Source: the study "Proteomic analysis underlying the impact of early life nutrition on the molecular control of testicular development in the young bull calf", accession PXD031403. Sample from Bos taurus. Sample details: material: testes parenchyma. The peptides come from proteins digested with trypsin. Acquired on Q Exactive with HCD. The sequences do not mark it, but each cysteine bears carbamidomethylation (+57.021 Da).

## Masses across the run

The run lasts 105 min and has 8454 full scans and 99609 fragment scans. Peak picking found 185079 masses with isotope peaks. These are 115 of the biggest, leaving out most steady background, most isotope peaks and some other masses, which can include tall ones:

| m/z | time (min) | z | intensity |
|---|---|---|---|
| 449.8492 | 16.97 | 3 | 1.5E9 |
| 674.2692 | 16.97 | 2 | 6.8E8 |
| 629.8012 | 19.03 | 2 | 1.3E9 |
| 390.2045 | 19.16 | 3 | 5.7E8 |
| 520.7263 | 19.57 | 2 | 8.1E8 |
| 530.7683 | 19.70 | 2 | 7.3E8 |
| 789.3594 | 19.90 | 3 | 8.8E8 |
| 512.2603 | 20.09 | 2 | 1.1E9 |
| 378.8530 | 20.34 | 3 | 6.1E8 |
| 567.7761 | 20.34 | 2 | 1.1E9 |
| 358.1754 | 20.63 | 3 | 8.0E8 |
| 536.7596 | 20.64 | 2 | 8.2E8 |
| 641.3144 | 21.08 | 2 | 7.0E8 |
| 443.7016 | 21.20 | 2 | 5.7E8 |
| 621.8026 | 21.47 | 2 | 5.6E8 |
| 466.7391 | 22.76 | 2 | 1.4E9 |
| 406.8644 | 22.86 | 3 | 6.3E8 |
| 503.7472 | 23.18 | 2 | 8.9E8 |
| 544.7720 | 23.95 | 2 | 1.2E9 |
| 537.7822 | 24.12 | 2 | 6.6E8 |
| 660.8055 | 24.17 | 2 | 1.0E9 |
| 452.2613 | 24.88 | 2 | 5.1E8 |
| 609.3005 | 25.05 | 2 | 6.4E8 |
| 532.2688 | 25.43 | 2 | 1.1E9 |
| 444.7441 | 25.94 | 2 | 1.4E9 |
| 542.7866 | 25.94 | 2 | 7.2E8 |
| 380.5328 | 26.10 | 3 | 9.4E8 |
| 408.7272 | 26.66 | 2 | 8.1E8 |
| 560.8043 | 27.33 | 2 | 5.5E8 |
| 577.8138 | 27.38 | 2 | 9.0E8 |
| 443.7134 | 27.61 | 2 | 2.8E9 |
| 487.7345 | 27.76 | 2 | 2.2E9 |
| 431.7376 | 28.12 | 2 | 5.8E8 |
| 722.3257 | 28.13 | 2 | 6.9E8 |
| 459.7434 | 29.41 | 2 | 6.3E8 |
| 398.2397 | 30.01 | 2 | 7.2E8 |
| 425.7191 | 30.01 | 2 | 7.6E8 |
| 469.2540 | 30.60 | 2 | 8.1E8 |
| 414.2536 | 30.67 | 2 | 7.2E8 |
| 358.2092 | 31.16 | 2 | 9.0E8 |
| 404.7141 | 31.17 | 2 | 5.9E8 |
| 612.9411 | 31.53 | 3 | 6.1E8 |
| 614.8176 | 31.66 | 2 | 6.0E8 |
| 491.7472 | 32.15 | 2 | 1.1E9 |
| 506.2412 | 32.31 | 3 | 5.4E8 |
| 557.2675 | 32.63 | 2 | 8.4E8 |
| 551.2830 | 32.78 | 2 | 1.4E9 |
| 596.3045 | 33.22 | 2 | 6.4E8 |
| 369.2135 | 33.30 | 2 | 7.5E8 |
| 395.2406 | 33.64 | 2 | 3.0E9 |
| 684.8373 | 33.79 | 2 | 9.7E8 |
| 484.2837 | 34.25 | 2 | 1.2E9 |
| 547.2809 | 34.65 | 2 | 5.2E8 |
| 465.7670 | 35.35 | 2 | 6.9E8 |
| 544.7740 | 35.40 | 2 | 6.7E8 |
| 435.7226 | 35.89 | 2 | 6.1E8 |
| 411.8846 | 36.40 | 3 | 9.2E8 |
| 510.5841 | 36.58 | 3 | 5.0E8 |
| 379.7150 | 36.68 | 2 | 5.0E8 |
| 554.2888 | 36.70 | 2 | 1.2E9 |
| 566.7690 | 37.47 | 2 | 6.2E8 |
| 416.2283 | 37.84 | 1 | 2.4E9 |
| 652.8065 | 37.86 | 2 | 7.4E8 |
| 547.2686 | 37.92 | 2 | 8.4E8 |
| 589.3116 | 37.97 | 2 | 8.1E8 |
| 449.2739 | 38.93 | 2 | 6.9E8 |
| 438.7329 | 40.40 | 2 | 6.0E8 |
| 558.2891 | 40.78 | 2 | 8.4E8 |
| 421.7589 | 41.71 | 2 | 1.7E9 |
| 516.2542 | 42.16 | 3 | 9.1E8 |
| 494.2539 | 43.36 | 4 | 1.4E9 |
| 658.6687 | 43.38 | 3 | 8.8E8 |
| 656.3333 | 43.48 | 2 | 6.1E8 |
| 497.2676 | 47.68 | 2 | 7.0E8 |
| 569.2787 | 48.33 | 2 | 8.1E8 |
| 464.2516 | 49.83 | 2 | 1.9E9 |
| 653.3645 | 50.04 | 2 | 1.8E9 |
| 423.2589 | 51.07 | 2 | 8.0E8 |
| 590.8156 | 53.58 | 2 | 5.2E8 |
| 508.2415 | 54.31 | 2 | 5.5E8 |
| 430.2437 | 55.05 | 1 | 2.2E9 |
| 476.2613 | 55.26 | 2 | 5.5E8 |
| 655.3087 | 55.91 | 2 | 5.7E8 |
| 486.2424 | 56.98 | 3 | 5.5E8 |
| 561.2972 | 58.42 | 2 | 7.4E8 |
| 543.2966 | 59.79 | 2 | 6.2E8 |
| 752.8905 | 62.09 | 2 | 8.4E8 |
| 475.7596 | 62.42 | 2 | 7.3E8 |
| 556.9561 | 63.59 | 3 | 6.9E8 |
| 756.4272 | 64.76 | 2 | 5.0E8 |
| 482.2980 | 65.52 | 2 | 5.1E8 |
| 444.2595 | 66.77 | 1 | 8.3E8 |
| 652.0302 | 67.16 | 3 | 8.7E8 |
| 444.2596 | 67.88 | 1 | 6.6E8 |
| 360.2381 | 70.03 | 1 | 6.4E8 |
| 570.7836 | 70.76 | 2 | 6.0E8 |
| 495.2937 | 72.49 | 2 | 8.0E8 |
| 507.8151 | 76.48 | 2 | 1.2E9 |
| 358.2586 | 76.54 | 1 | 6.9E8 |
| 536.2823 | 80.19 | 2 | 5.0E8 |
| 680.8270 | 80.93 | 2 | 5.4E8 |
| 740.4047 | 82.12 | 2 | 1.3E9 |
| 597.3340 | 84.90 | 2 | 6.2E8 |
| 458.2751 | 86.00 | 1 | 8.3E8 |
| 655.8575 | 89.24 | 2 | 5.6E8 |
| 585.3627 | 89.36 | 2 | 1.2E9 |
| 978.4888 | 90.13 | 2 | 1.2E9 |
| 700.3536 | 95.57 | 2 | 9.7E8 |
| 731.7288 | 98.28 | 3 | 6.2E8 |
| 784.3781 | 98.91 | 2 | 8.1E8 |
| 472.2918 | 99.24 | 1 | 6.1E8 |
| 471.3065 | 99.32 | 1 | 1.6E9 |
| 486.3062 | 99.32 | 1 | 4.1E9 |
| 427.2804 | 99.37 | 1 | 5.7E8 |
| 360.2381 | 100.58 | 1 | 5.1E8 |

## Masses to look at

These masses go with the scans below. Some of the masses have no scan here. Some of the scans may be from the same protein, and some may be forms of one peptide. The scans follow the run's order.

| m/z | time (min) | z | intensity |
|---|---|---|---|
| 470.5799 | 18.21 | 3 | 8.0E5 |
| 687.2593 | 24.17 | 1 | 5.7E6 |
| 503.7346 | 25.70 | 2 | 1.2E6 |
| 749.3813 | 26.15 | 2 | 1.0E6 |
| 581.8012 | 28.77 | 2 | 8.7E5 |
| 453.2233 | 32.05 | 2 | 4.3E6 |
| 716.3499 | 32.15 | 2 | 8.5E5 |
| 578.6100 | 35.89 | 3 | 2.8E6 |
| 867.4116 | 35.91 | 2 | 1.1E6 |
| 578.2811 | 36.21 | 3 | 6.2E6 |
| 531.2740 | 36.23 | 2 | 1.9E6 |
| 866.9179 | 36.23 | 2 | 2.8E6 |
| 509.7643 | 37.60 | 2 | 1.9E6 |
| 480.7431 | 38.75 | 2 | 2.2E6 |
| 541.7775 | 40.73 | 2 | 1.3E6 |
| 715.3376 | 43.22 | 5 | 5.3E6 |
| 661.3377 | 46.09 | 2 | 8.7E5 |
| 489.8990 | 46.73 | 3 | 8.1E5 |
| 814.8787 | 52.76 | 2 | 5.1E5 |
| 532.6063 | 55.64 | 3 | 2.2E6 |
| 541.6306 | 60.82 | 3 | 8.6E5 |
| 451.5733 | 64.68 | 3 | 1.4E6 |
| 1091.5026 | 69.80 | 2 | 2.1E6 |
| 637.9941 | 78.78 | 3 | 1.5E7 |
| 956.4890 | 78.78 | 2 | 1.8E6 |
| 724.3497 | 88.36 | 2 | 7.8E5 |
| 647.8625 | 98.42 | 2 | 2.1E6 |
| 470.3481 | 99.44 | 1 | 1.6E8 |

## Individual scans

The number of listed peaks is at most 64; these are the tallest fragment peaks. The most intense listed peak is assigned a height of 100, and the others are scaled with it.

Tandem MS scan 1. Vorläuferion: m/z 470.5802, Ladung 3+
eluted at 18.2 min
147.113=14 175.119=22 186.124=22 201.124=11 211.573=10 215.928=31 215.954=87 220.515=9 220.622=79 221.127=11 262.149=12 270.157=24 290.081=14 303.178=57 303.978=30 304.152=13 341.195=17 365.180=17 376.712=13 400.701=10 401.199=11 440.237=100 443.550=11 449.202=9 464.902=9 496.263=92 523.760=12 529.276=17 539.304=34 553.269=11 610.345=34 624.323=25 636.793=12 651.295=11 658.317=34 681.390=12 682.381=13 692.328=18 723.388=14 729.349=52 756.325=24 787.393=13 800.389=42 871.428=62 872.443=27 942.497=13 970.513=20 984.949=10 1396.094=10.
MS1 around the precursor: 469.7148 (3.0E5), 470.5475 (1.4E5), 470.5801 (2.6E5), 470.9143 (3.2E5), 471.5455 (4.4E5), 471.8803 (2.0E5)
Ion assignments:
y1+ 175.119
y3+ 303.178
y4+ 440.237
y4++ 220.622
y5+ 539.304
y5++ 270.157
y6+ 610.345
y7+ 681.390
y7++ 341.195
y8++ 376.712
b5+ 529.276
b6+ 658.317
b7+ 729.349
b7++ 365.180
b8+ 800.389
b8++ 400.701
b9+ 871.428
prec-NH3+++ 464.902
Proposed sequence: TRAEAEAAAVHGAR
Est. probability: 99%
Other candidates: none

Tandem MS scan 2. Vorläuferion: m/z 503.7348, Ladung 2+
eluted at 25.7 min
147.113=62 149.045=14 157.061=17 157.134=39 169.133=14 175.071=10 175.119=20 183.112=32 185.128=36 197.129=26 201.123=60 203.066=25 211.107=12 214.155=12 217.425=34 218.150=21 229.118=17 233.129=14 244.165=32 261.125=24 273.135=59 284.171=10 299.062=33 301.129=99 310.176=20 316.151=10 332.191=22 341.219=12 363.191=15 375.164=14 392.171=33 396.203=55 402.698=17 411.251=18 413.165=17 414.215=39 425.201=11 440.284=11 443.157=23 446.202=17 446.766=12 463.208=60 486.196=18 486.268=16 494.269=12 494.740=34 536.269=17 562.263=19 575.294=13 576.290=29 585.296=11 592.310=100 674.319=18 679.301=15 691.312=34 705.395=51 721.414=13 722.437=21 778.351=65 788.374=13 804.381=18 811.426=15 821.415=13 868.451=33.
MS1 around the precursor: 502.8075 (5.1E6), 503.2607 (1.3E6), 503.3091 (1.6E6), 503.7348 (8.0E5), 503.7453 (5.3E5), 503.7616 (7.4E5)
Ion assignments:
y1+ 175.119
y3+ 392.171
y4+ 463.208
y5+ 576.290
y7+ 778.351
b2+ 229.118
b3+ 316.151
b2-H2O+ 211.107
b4-H2O+ 413.165
a2+ 201.123
Proposed sequence: EVSDLAGCR
Est. probability: 99%
Other candidates: none

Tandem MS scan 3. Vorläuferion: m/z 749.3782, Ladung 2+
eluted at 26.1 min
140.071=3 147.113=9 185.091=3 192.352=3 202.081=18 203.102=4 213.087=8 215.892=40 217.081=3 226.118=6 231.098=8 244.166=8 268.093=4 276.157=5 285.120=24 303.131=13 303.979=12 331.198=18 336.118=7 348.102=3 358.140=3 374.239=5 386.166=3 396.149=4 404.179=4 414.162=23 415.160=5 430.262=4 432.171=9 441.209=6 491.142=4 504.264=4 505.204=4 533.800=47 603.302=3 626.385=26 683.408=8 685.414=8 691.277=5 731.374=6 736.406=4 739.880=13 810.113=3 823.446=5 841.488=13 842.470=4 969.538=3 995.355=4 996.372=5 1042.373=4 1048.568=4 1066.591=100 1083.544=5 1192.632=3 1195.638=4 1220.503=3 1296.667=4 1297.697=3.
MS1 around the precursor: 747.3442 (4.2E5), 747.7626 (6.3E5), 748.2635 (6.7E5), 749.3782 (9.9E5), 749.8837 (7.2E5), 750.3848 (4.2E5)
Ion assignments:
y1+ 147.113
y2+ 244.166
y3+ 331.198
y4+ 430.262
y6+ 626.385
y8+ 841.488
y9+ 969.538
y10+ 1066.591
y10++ 533.800
y11+ 1195.638
y12+ 1296.667
b2+ 202.081
b3+ 303.131
b4+ 432.171
y10-H2O+ 1048.568
b3-H2O+ 285.120
b4-H2O+ 414.162
a4+ 404.179
internal-SP 185.091
internal-TE-CO 203.102
internal-TE-H2O 213.087
internal-PQ 226.118
internal-TE 231.098
internal-PQSQ 441.209
Proposed sequence: SNTEPQSQPVVSPK
Est. probability: 99%
Other candidates: none

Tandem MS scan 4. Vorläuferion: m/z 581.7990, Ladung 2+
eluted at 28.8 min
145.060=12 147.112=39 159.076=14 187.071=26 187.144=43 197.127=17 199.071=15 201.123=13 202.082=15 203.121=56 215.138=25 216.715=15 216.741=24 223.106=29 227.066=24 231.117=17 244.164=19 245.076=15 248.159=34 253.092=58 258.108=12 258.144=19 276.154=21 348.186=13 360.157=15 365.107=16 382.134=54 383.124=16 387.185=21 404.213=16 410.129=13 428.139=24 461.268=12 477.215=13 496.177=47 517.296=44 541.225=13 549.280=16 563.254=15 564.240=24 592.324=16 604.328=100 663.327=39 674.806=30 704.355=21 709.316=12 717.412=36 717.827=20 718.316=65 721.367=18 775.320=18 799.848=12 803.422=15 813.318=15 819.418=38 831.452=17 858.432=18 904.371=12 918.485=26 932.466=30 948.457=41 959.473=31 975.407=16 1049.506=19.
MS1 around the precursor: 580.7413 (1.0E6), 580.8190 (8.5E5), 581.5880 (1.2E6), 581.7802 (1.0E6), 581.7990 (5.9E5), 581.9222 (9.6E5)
Ion assignments:
y1+ 147.112
y3+ 348.186
y4+ 461.268
y6+ 663.327
y8+ 819.418
y9+ 948.457
y10+ 1049.506
b2+ 215.138
b2-H2O+ 197.127
a2+ 187.144
Proposed sequence: ITEGVSDINSK
Est. probability: 99%
Other candidates: none
Likely co-fragmented peptide: GSYSCEVTHEGSTVTK (3+, m/z 581.26): b2+ 145.060, y2+ 248.159, y6+ 592.324, y7+ 721.367, y8+ 858.432, y9+ 959.473

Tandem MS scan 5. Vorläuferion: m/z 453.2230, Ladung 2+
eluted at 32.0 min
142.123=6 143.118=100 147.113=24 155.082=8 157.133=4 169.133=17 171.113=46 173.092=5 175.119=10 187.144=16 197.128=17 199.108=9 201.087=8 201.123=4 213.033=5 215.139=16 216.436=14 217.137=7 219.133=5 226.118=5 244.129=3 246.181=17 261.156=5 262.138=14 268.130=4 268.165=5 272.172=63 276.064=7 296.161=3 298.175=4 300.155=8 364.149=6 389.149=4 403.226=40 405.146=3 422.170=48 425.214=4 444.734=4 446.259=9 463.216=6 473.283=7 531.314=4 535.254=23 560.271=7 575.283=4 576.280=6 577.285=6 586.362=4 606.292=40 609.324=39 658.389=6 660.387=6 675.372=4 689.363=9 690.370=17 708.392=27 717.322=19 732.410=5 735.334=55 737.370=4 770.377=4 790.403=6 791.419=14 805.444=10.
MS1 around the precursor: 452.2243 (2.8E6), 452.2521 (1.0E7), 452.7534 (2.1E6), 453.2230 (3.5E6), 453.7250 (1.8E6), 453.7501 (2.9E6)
Ion assignments:
y1+ 147.113
y2+ 262.138
y3+ 422.170
y4+ 535.254
y4++ 268.130
y5+ 606.292
y6+ 735.334
b2+ 171.113
b3+ 300.155
y2-H2O+ 244.129
y3-NH3+ 405.146
y6-H2O+ 717.322
a2+ 143.118
internal-EA-CO 173.092
internal-EA 201.087
internal-CD 276.064
internal-ICD 389.149
Proposed sequence: GLEAICDK
Est. probability: 99%
Other candidates: none

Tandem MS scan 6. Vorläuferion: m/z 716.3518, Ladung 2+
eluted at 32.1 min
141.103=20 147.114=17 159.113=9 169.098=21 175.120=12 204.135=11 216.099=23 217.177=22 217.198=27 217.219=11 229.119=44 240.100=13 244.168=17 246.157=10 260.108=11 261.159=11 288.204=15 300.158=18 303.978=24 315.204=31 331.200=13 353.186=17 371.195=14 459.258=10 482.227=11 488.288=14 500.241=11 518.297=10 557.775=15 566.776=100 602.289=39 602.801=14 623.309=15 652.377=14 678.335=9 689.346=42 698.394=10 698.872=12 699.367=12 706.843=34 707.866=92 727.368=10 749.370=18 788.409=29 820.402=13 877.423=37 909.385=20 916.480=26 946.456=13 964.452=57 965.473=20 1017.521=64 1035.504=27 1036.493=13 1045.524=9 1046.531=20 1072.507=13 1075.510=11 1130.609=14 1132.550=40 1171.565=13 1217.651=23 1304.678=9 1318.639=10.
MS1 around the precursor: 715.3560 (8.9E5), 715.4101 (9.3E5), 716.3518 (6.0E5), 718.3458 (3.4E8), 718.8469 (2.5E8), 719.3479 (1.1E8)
Ion assignments:
y1+ 147.114
y2+ 261.159
y5+ 518.297
y6+ 678.335
y7+ 749.370
y8+ 820.402
y9+ 877.423
y10+ 964.452
y11+ 1035.504
y12+ 1132.550
y12++ 566.776
y13++ 602.289
y14+ 1318.639
b2+ 229.119
b3+ 300.158
b13+ 1171.565
y10-H2O+ 946.456
y12-H2O++ 557.775
internal-ASG 216.099
Proposed sequence: IDAPASGAACSGLNK
Est. probability: 99%
Other candidates: none

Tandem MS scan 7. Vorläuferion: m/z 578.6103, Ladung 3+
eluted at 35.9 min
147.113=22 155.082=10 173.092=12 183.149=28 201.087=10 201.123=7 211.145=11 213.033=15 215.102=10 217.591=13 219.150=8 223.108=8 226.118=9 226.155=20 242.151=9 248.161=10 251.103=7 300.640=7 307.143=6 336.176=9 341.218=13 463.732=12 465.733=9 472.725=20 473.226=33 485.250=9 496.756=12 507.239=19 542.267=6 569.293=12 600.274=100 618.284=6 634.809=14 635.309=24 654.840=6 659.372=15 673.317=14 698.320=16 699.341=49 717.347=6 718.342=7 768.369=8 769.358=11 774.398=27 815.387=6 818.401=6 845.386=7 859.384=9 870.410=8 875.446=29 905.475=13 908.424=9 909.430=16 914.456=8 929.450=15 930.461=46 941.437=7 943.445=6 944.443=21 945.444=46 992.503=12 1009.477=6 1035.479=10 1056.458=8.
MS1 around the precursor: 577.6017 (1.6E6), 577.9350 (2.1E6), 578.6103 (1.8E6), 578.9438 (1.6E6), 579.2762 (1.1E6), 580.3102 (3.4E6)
Ion assignments:
y1+ 147.113
y6+ 659.372
y7+ 774.398
y8+ 875.446
y9+ 1035.479
b4+ 485.250
b5+ 600.274
b5++ 300.640
b6+ 699.341
Proposed sequence: DRVNDVCTN(+0.98)GQDLVK
Est. probability: 98%
Other candidates: none

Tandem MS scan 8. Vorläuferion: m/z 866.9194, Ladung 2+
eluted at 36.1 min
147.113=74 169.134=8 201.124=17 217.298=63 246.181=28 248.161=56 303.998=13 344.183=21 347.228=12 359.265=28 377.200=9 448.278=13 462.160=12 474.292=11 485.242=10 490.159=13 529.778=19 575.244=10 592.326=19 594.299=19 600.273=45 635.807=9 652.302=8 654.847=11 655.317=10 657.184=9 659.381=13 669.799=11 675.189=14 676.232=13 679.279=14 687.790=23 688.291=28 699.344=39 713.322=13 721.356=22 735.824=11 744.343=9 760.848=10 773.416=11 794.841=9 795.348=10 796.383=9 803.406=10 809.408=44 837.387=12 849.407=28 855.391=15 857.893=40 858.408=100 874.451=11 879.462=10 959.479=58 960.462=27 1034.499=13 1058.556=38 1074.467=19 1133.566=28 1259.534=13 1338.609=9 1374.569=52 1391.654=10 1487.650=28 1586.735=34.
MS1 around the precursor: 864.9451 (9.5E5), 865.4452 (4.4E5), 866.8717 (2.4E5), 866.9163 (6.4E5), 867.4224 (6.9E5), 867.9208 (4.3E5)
Compared with scan 7, the neutral mass is about 0.98 Da lighter. The peaks in common include scan 7's b4+, b5+, b6+, y1+ and y6+. Moved by the same mass: that scan's y7+ to 773.416, y8+ to 874.451, y9+ to 1034.499.
Ion assignments:
y1+ 147.113
y2+ 246.181
y3+ 359.265
y4+ 474.292
y6+ 659.381
y7+ 773.416
y8+ 874.451
y9+ 1034.499
y10+ 1133.566
y14++ 809.408
b4+ 485.242
b5+ 600.273
b6+ 699.344
b9+ 1074.467
b11+ 1259.534
b12+ 1374.569
b12++ 687.790
b13+ 1487.650
b13++ 744.343
b14+ 1586.735
b12-NH3++ 679.279
b13-NH3++ 735.824
prec-NH3++ 858.408
b12++ isotope 688.291
Proposed sequence: DRVNDVCTNGQDLVK
Est. probability: 99%
Other candidates: none

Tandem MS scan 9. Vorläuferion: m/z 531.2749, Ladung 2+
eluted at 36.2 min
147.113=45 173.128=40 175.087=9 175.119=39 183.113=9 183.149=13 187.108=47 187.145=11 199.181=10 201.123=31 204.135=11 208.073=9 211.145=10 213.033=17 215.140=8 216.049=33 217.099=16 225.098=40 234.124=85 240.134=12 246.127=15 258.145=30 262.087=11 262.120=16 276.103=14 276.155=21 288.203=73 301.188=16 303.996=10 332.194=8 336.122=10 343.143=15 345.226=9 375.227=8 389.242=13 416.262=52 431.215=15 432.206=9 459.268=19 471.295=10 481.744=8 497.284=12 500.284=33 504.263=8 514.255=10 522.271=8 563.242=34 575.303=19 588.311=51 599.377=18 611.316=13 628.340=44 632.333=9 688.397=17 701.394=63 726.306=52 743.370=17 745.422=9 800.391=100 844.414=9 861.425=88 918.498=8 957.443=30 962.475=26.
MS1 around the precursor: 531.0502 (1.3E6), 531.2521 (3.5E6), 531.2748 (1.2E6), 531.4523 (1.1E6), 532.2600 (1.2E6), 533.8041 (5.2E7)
Ion assignments:
y1+ 175.119
y2+ 288.203
y3+ 345.226
y4+ 459.268
y5+ 588.311
y6+ 701.394
y7+ 861.425
y7++ 431.215
y8+ 962.475
y8++ 481.744
b2+ 201.123
b2-H2O+ 183.113
b3-H2O+ 343.143
a2+ 173.128
prec-H2O++ 522.271
Proposed sequence: VTCLENGLR
Est. probability: 99%
Other candidates: none

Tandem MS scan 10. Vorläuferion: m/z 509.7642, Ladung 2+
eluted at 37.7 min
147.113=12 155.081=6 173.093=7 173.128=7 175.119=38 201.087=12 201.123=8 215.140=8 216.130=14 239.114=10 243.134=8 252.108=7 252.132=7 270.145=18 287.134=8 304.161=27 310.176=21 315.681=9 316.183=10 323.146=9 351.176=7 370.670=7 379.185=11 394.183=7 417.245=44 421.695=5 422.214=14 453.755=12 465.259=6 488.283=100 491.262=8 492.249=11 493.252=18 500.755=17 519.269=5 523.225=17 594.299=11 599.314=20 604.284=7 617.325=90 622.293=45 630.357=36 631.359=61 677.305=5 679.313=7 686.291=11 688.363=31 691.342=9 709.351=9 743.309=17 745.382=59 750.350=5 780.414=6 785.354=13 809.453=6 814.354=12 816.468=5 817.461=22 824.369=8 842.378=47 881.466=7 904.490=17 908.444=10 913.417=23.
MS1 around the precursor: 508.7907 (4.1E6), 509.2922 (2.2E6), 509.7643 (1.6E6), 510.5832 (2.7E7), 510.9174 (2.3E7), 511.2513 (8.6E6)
Ion assignments:
y1+ 147.113
y2+ 310.176
y6+ 780.414
y7+ 881.466
b2+ 239.114
b6+ 709.351
b6-H2O+ 691.342
prec-H2O++ 500.755
Proposed sequence: HTLLEDYK
Est. probability: 30%
Other candidates: none

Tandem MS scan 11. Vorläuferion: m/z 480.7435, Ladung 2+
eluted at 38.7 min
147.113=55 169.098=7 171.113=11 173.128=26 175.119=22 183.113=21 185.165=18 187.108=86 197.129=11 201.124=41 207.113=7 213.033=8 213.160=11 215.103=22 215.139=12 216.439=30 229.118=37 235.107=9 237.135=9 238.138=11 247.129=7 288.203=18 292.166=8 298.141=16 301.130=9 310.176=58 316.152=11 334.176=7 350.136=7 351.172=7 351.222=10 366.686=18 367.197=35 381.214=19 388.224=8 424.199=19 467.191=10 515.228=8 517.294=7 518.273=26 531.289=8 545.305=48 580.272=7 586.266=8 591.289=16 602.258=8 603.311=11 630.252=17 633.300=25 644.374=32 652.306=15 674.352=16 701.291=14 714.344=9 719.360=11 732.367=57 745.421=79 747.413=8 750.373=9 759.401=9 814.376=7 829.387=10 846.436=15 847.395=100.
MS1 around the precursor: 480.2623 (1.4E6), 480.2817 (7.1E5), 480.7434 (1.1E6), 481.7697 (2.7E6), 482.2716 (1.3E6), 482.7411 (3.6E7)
Ion assignments:
y1+ 147.113
y3+ 381.214
y4+ 518.273
y5+ 633.300
y6+ 732.367
y6++ 366.686
y7+ 847.395
y7++ 424.199
b2+ 229.118
b5+ 580.272
b7+ 814.376
y7-H2O+ 829.387
b3-H2O+ 310.176
a2+ 201.124
internal-DVDH 467.191
internal-VDHY 515.228
Proposed sequence: IDVDHYAK
Est. probability: 98%
Other candidates: none

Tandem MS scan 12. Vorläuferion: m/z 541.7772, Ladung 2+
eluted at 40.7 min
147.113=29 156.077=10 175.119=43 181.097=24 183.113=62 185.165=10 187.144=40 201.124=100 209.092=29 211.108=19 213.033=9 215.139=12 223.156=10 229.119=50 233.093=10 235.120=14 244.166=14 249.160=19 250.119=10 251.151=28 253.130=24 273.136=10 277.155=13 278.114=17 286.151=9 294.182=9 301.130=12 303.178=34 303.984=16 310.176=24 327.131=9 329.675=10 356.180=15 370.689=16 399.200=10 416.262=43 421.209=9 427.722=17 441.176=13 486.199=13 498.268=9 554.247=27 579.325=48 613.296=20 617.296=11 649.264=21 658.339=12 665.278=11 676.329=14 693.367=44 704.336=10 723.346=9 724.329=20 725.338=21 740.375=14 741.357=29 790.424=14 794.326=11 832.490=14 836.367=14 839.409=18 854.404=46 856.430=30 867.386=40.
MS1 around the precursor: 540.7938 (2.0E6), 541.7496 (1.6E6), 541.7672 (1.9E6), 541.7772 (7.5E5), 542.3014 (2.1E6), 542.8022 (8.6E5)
Ion assignments:
y1+ 147.113
y3+ 399.200
y4+ 498.268
y5+ 613.296
y6+ 741.357
y7++ 427.722
b2+ 229.119
y6-H2O+ 723.346
y6-NH3+ 724.329
b2-H2O+ 211.108
a2+ 201.124
Proposed sequence: DLLQDVHDK
Est. probability: 99%
Other candidates: none

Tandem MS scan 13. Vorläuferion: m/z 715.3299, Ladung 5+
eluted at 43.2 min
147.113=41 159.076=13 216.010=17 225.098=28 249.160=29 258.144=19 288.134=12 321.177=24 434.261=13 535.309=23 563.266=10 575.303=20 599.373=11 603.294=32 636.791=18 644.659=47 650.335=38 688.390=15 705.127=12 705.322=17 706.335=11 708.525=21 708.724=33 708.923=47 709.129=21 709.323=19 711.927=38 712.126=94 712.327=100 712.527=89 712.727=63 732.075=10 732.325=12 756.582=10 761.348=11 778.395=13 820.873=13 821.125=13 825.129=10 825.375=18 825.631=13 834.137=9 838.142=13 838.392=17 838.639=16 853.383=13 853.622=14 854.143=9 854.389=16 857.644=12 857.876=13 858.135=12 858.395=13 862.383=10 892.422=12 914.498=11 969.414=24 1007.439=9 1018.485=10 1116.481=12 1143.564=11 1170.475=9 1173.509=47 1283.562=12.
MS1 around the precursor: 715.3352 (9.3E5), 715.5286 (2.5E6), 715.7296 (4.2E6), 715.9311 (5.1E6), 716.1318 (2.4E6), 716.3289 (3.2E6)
Ion assignments: none made
Proposed sequence: unknown
Seems to contain ions of: SAVGFDYQGETEK (2+, m/z 715.83): y1+ 147.113, b2+ 159.076, b3+ 258.144, y5+ 563.266, y7+ 854.389, y8+ 969.414, y9+ 1116.481, y10+ 1173.509

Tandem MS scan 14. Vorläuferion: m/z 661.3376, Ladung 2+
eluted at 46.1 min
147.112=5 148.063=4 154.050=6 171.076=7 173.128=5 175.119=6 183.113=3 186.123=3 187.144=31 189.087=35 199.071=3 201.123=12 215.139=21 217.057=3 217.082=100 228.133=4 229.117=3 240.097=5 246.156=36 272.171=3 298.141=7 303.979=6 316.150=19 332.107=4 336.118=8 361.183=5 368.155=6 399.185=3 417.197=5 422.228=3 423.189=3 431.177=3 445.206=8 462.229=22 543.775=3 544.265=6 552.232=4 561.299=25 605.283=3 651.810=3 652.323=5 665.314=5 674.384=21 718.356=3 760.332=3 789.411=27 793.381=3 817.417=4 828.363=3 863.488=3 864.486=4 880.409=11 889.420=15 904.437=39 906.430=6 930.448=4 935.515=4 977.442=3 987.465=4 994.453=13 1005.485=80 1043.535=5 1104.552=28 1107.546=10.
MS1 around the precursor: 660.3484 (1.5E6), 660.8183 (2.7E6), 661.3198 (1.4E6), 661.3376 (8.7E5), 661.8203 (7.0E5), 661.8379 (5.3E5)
Ion assignments:
y1+ 147.112
y3+ 423.189
y4+ 552.232
y5+ 665.314
y6+ 793.381
y7+ 880.409
y8+ 994.453
y9+ 1107.546
b2+ 215.139
y8-CH4SO+ 930.448
y8-NH3+ 977.442
y9-CH4SO+ 1043.535
a2+ 187.144
prec-H2O++ 652.323
Proposed sequence: TLLNSQLEM(+15.99)EK
Est. probability: 99%
Other candidates: none
Likely co-fragmented peptide: SEVTDDLVTDAR (2+, m/z 660.82): y1+ 175.119, b2+ 217.082, y2+ 246.156, b3+ 316.150, y3+ 361.183, b4+ 417.197, y4+ 462.229, y5+ 561.299, y6+ 674.384, b7+ 760.332, y7+ 789.411, y8+ 904.437, y9+ 1005.485, y10+ 1104.552

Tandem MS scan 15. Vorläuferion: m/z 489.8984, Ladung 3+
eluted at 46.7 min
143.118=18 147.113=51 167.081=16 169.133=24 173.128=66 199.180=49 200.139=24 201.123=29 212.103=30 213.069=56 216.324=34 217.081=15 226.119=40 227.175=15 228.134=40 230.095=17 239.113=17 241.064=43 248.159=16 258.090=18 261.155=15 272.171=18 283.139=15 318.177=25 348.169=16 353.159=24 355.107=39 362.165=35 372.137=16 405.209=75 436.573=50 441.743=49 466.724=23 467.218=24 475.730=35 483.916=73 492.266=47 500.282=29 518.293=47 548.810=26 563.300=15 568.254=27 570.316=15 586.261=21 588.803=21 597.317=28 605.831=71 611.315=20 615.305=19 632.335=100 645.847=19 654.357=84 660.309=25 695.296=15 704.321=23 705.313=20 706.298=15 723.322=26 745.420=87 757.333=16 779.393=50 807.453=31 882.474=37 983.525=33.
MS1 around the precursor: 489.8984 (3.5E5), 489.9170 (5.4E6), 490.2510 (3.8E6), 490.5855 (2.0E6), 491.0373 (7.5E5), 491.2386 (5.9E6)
Ion assignments:
y2+ 272.171
y4+ 500.282
y5+ 660.309
b7+ 695.296
Proposed sequence: AWDHAGGLCEVPR
Est. probability: 90%
Other candidates: none
Likely co-fragmented peptide: CPNLTHLNLSGNK (3+, m/z 489.92): y1+ 147.113, b2+ 258.090, y2+ 261.155, y3+ 318.177, y4+ 405.209, y5+ 518.293, b5+ 586.261, y6+ 632.335, b6+ 723.322, y7+ 745.420, y8+ 882.474, y9+ 983.525

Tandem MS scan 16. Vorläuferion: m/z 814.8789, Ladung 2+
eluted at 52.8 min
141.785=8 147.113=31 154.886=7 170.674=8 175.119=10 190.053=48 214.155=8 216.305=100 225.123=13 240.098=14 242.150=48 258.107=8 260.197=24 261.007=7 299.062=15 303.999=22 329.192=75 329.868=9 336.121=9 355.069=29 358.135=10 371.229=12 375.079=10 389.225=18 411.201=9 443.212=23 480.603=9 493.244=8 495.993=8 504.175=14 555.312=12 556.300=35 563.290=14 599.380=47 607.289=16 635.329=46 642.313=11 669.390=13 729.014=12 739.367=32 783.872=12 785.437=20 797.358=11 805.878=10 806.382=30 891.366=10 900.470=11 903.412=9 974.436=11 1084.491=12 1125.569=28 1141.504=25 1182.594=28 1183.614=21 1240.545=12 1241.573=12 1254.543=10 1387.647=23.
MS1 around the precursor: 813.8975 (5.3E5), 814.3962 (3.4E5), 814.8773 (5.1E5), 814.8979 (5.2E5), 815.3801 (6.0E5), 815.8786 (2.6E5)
Ion assignments:
y1+ 147.113
y2+ 260.197
y5+ 599.380
y7+ 785.437
y8+ 900.470
y10+ 1125.569
y10++ 563.290
y11+ 1182.594
b1+ 190.053
b4+ 504.175
y3-H2O+ 371.229
prec-H2O++ 805.878
internal-QGPQ 411.201
Proposed sequence: (+42.01)-M(+15.99)EQGPQDGEPIEIK
Est. probability: 99%
Other candidates: none
Likely co-fragmented peptide: IQFVGACNPPTDPGR (2+, m/z 814.90): y1+ 175.119, b2+ 242.150, y3+ 329.192, y7+ 739.367, y11+ 1141.504, y13+ 1387.647

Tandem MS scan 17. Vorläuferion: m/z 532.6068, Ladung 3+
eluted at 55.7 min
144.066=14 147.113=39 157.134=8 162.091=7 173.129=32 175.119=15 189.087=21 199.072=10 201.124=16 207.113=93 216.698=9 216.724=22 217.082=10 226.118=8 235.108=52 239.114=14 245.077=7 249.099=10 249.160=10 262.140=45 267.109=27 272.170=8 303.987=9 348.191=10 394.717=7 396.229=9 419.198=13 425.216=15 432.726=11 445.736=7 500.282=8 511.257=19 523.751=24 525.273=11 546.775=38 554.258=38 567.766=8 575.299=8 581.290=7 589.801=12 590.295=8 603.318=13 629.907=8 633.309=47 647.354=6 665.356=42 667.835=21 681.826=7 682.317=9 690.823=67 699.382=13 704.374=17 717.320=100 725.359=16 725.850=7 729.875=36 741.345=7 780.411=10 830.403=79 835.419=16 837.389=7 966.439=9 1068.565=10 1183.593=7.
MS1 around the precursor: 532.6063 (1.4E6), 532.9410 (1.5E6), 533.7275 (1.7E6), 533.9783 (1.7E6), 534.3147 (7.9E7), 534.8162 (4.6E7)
Ion assignments:
y1+ 147.113
y2+ 262.140
y5+ 575.299
y12++ 665.356
y13++ 729.875
b2+ 267.109
b7+ 837.389
b7++ 419.198
b9++ 511.257
b10++ 546.775
b11++ 603.318
b12++ 667.835
b13++ 725.359
b2-H2O+ 249.099
a2+ 239.114
Proposed sequence: HEGLERDLAALEDK
Est. probability: 99%
Other candidates: none

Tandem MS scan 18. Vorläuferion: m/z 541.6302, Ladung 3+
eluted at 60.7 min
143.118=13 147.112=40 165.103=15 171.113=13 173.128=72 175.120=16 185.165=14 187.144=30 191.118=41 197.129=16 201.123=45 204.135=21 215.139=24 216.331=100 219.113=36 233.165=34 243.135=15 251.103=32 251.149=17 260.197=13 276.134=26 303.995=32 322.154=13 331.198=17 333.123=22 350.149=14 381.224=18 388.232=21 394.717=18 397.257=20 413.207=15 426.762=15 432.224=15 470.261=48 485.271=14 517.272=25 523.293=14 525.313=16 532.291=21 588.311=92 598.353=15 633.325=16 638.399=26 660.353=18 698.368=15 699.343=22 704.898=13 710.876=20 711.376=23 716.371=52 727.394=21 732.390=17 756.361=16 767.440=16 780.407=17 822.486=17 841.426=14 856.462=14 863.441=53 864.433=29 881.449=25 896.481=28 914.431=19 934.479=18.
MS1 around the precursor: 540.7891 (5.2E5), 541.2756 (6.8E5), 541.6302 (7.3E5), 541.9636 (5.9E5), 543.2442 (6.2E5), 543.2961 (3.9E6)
Ion assignments:
y1+ 147.112
y2+ 260.197
y3+ 397.257
y4+ 525.313
y5+ 638.399
y6+ 767.440
y7+ 896.481
y11++ 698.368
b4+ 485.271
b4++ 243.135
b5+ 598.353
b6+ 727.394
Proposed sequence: KVQELEEELQHLK
Est. probability: 90%
Other candidates: none
Likely co-fragmented peptide: FAFQAEVNR (2+, m/z 541.28): y1+ 175.120, b2+ 219.113, y3+ 388.232, y4+ 517.272, y5+ 588.311, y6+ 716.371, y7+ 863.441

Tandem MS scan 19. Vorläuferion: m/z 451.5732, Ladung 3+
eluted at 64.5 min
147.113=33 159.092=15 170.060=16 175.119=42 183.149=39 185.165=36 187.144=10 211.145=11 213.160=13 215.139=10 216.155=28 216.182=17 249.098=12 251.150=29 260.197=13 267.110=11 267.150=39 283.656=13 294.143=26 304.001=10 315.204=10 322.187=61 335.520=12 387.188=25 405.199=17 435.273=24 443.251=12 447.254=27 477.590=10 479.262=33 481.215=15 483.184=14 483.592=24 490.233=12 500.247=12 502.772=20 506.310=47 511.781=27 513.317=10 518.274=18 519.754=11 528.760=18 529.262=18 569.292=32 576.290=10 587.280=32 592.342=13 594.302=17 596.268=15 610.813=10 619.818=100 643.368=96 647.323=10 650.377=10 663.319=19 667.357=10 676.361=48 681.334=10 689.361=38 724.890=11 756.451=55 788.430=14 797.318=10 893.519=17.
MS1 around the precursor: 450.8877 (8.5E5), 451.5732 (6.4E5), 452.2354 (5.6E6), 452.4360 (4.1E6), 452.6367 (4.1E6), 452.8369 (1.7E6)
Ion assignments:
y1+ 147.113
y3+ 405.199
y4+ 518.274
y5+ 647.323
b2+ 251.150
b4+ 479.262
b5+ 592.342
y3-H2O+ 387.188
b6-NH3+ 689.361
Proposed sequence: LHIDINELEEK
Est. probability: 90%
Other candidates: none

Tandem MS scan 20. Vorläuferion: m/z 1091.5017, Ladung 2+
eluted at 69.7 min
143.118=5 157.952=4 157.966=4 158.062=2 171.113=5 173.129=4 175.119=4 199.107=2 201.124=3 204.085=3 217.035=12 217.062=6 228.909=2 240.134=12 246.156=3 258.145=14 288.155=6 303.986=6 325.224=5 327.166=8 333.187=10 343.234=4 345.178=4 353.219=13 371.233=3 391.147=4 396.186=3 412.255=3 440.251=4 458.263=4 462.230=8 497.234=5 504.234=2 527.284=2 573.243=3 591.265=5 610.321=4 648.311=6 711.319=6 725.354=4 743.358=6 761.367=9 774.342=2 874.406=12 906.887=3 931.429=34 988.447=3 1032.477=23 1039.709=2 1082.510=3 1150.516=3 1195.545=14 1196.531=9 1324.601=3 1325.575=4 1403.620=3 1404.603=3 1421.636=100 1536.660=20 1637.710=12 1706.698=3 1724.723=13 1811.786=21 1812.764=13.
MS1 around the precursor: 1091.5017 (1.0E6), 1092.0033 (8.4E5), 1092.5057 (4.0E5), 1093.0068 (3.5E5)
Ion assignments:
y1+ 175.119
y2+ 246.156
y3+ 333.187
y4+ 462.230
y5+ 648.311
y7+ 874.406
y8+ 931.429
y9+ 1032.477
y10+ 1195.545
y11+ 1324.601
y12+ 1421.636
y12++ 711.319
y13+ 1536.660
y14+ 1637.710
y15+ 1724.723
y16+ 1811.786
b2+ 171.113
b3+ 258.145
b4+ 371.233
b5+ 458.263
b8+ 761.367
b11+ 1150.516
y12-H2O+ 1403.620
y12-NH3+ 1404.603
b3-H2O+ 240.134
b4-H2O+ 353.219
b5-H2O+ 440.251
b6-H2O+ 527.284
b8-H2O+ 743.358
a2+ 143.118
a4+ 343.234
prec-H2O++ 1082.510
internal-IS-CO 173.129
internal-IS 201.124
internal-SIS 288.155
internal-SSTD 391.147
Proposed sequence: GISISSTDPEYTGPEWESAR
Est. probability: 99%
Other candidates: none

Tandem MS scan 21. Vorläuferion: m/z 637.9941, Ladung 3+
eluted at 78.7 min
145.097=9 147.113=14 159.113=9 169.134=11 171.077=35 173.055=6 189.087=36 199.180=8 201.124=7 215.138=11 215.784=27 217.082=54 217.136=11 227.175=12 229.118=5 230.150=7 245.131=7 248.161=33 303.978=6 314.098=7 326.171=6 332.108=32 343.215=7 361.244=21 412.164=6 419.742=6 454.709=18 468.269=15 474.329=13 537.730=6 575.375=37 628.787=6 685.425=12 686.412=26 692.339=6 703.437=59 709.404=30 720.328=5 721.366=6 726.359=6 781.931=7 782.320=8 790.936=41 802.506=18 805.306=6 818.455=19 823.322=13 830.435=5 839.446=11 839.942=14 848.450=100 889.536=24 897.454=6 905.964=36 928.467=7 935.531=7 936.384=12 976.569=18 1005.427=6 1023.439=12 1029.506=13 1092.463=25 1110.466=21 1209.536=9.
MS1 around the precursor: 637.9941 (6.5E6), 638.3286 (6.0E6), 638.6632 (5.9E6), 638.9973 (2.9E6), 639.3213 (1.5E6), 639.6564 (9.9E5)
Ion assignments:
y1+ 147.113
y2+ 248.161
y3+ 361.244
y4+ 474.329
y5+ 575.375
y6+ 703.437
y7+ 802.506
y8+ 889.536
y9+ 976.569
y13++ 709.404
y14++ 790.936
y15++ 848.450
y16++ 905.964
b2+ 217.082
b3+ 332.108
b7+ 823.322
b7++ 412.164
b9+ 1023.439
b10+ 1110.466
b11+ 1209.536
y2-H2O+ 230.150
y6-H2O+ 685.425
y6-NH3+ 686.412
y6-H2O++ 343.215
y14-H2O++ 781.931
y15-H2O++ 839.446
y15-NH3++ 839.942
y16-NH3++ 897.454
b3-H2O+ 314.098
b7-H2O+ 805.306
b9-H2O+ 1005.427
b10-H2O+ 1092.463
a2+ 189.087
internal-LL-CO 199.180
internal-LS 201.124
internal-TL 215.138
internal-LL 227.175
internal-DL 229.118
Proposed sequence: TDDYGRDLSSVQTLLTK
Est. probability: 99%
Other candidates: none

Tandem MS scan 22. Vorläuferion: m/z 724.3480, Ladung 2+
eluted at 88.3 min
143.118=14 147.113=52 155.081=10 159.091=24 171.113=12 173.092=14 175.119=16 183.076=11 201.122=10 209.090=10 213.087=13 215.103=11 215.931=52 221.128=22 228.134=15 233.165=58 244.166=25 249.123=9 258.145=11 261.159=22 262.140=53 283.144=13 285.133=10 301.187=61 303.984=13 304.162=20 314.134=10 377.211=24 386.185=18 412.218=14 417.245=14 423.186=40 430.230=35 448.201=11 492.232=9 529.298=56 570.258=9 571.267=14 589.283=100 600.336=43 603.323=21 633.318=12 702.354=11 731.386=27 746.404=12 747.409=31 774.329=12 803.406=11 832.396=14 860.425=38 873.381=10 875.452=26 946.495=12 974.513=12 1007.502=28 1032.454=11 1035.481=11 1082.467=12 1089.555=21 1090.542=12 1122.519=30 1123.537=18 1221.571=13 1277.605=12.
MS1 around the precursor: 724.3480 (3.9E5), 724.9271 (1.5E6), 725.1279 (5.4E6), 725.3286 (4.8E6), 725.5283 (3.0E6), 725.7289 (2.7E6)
Ion assignments:
y1+ 175.119
y2+ 304.162
y3+ 417.245
y4+ 603.323
y5+ 731.386
y6+ 860.425
y7+ 1007.502
y8+ 1122.519
b2-H2O+ 209.090
b4-H2O+ 423.186
b5-H2O+ 570.258
imm W 159.091
Proposed sequence: EPVDFEQWIER
Est. probability: 99%
Other candidates: none

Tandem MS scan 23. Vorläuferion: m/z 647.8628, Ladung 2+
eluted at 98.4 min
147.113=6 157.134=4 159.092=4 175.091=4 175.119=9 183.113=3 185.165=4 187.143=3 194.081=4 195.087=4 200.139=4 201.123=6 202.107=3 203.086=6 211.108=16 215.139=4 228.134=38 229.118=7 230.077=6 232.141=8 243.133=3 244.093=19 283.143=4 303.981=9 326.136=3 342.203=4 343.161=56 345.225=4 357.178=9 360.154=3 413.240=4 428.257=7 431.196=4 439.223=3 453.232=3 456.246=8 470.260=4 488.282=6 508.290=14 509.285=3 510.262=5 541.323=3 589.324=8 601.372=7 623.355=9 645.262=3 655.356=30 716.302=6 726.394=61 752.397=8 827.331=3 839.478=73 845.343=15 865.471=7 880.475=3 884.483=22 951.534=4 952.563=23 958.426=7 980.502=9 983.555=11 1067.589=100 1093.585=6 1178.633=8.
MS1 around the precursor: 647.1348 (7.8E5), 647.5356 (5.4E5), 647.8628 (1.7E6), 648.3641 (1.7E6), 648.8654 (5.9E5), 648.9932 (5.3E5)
Ion assignments:
y1+ 175.119
y2+ 232.141
y3+ 345.225
y4+ 508.290
y5+ 655.356
y6+ 726.394
y7+ 839.478
y8+ 952.563
y9+ 1067.589
b2+ 228.134
b3+ 343.161
b4+ 456.246
y10-H2O++ 589.324
b2-NH3+ 211.108
b3-NH3+ 326.136
b4-NH3+ 439.223
a2+ 200.139
internal-DI-CO 201.123
internal-DI 229.118
internal-QD 244.093
internal-DIL 342.203
internal-QDI 357.178
internal-DILA 413.240
internal-QDIL 470.260
Proposed sequence: VQDILAFYLGR
Est. probability: 99%
Other candidates: none
Likely co-fragmented peptide: MALDIEIATYR (2+, m/z 648.34): b2+ 203.086, b4+ 431.196, y5+ 623.355, y6+ 752.397, y8+ 980.502, y9+ 1093.585

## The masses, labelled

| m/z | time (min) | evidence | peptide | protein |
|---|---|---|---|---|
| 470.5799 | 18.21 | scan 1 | TRAEAEAAAVHGAR | RBM26 |
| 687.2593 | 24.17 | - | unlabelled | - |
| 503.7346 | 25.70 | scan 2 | EVSDLAGCR | MRCL |
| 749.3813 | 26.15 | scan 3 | SNTEPQSQPVVSPK | TMF1 |
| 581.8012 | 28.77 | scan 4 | ITEGVSDINSK | UEVLD |
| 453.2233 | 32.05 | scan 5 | GLEAICDK | DHCR24 |
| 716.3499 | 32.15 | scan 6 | IDAPASGAACSGLNK | GPATCH8 |
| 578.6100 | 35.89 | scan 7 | DRVNDVCTN(+0.98)GQDLVK | SPTAN1 |
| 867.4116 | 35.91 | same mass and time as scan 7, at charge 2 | DRVNDVCTN(+0.98)GQDLVK | SPTAN1 |
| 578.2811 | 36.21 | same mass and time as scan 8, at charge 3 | DRVNDVCTNGQDLVK | SPTAN1 |
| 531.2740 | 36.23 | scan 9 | VTCLENGLR | PMPCB |
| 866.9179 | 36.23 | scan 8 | DRVNDVCTNGQDLVK | SPTAN1 |
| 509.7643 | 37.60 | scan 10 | HTLLEDYK (only a guess) | SPART, if the peptide is right |
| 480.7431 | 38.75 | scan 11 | IDVDHYAK | SPTAN1 |
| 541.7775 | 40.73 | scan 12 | DLLQDVHDK | NUP205 |
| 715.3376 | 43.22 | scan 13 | unlabelled | - |
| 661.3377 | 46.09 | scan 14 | TLLNSQLEM(+15.99)EK | TMF1 |
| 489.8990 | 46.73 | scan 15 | AWDHAGGLCEVPR | MRCL |
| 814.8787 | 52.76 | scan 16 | (+42.01)-M(+15.99)EQGPQDGEPIEIK | SPART |
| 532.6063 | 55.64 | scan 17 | HEGLERDLAALEDK | SPTAN1 |
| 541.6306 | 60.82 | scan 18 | KVQELEEELQHLK | TMF1 |
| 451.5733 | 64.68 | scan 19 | LHIDINELEEK | TMF1 |
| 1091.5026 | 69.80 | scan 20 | GISISSTDPEYTGPEWESAR | SPART |
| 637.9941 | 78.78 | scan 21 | TDDYGRDLSSVQTLLTK | SPTAN1 |
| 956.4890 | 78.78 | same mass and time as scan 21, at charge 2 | TDDYGRDLSSVQTLLTK | SPTAN1 |
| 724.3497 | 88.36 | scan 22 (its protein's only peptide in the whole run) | EPVDFEQWIER | IFT25 (rests on one peptide) |
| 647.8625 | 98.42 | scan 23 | VQDILAFYLGR | MRCL |
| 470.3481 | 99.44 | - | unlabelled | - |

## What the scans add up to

- Scans 2, 15 and 23: 3 peptides of C-type lectin domain family 18 member C (MRCL, A6QQ44). These scans cover residues 222-234, 347-357 and 543-551 of its 624 residues.
- Scans 3, 14, 18 and 19: 4 peptides of TATA element modulatory factor 1 (TMF1, F1MUW6). These scans cover residues 66-79, 598-610, 644-654 and 891-901 of its 1095 residues.
- Scans 7, 8, 11, 17 and 21: 4 peptides of Spectrin alpha chain, non-erythrocytic 1 (SPTAN1, E1BFB0). These scans cover residues 309-322, 651-658, 1941-1955 and 2018-2034 of its 2489 residues.
- Scans 16 and 20: 2 peptides of Spartin (SPART, A0JNJ3). These scans cover residues 1-14 and 56-75 of its 668 residues. Scan 10 may belong here too.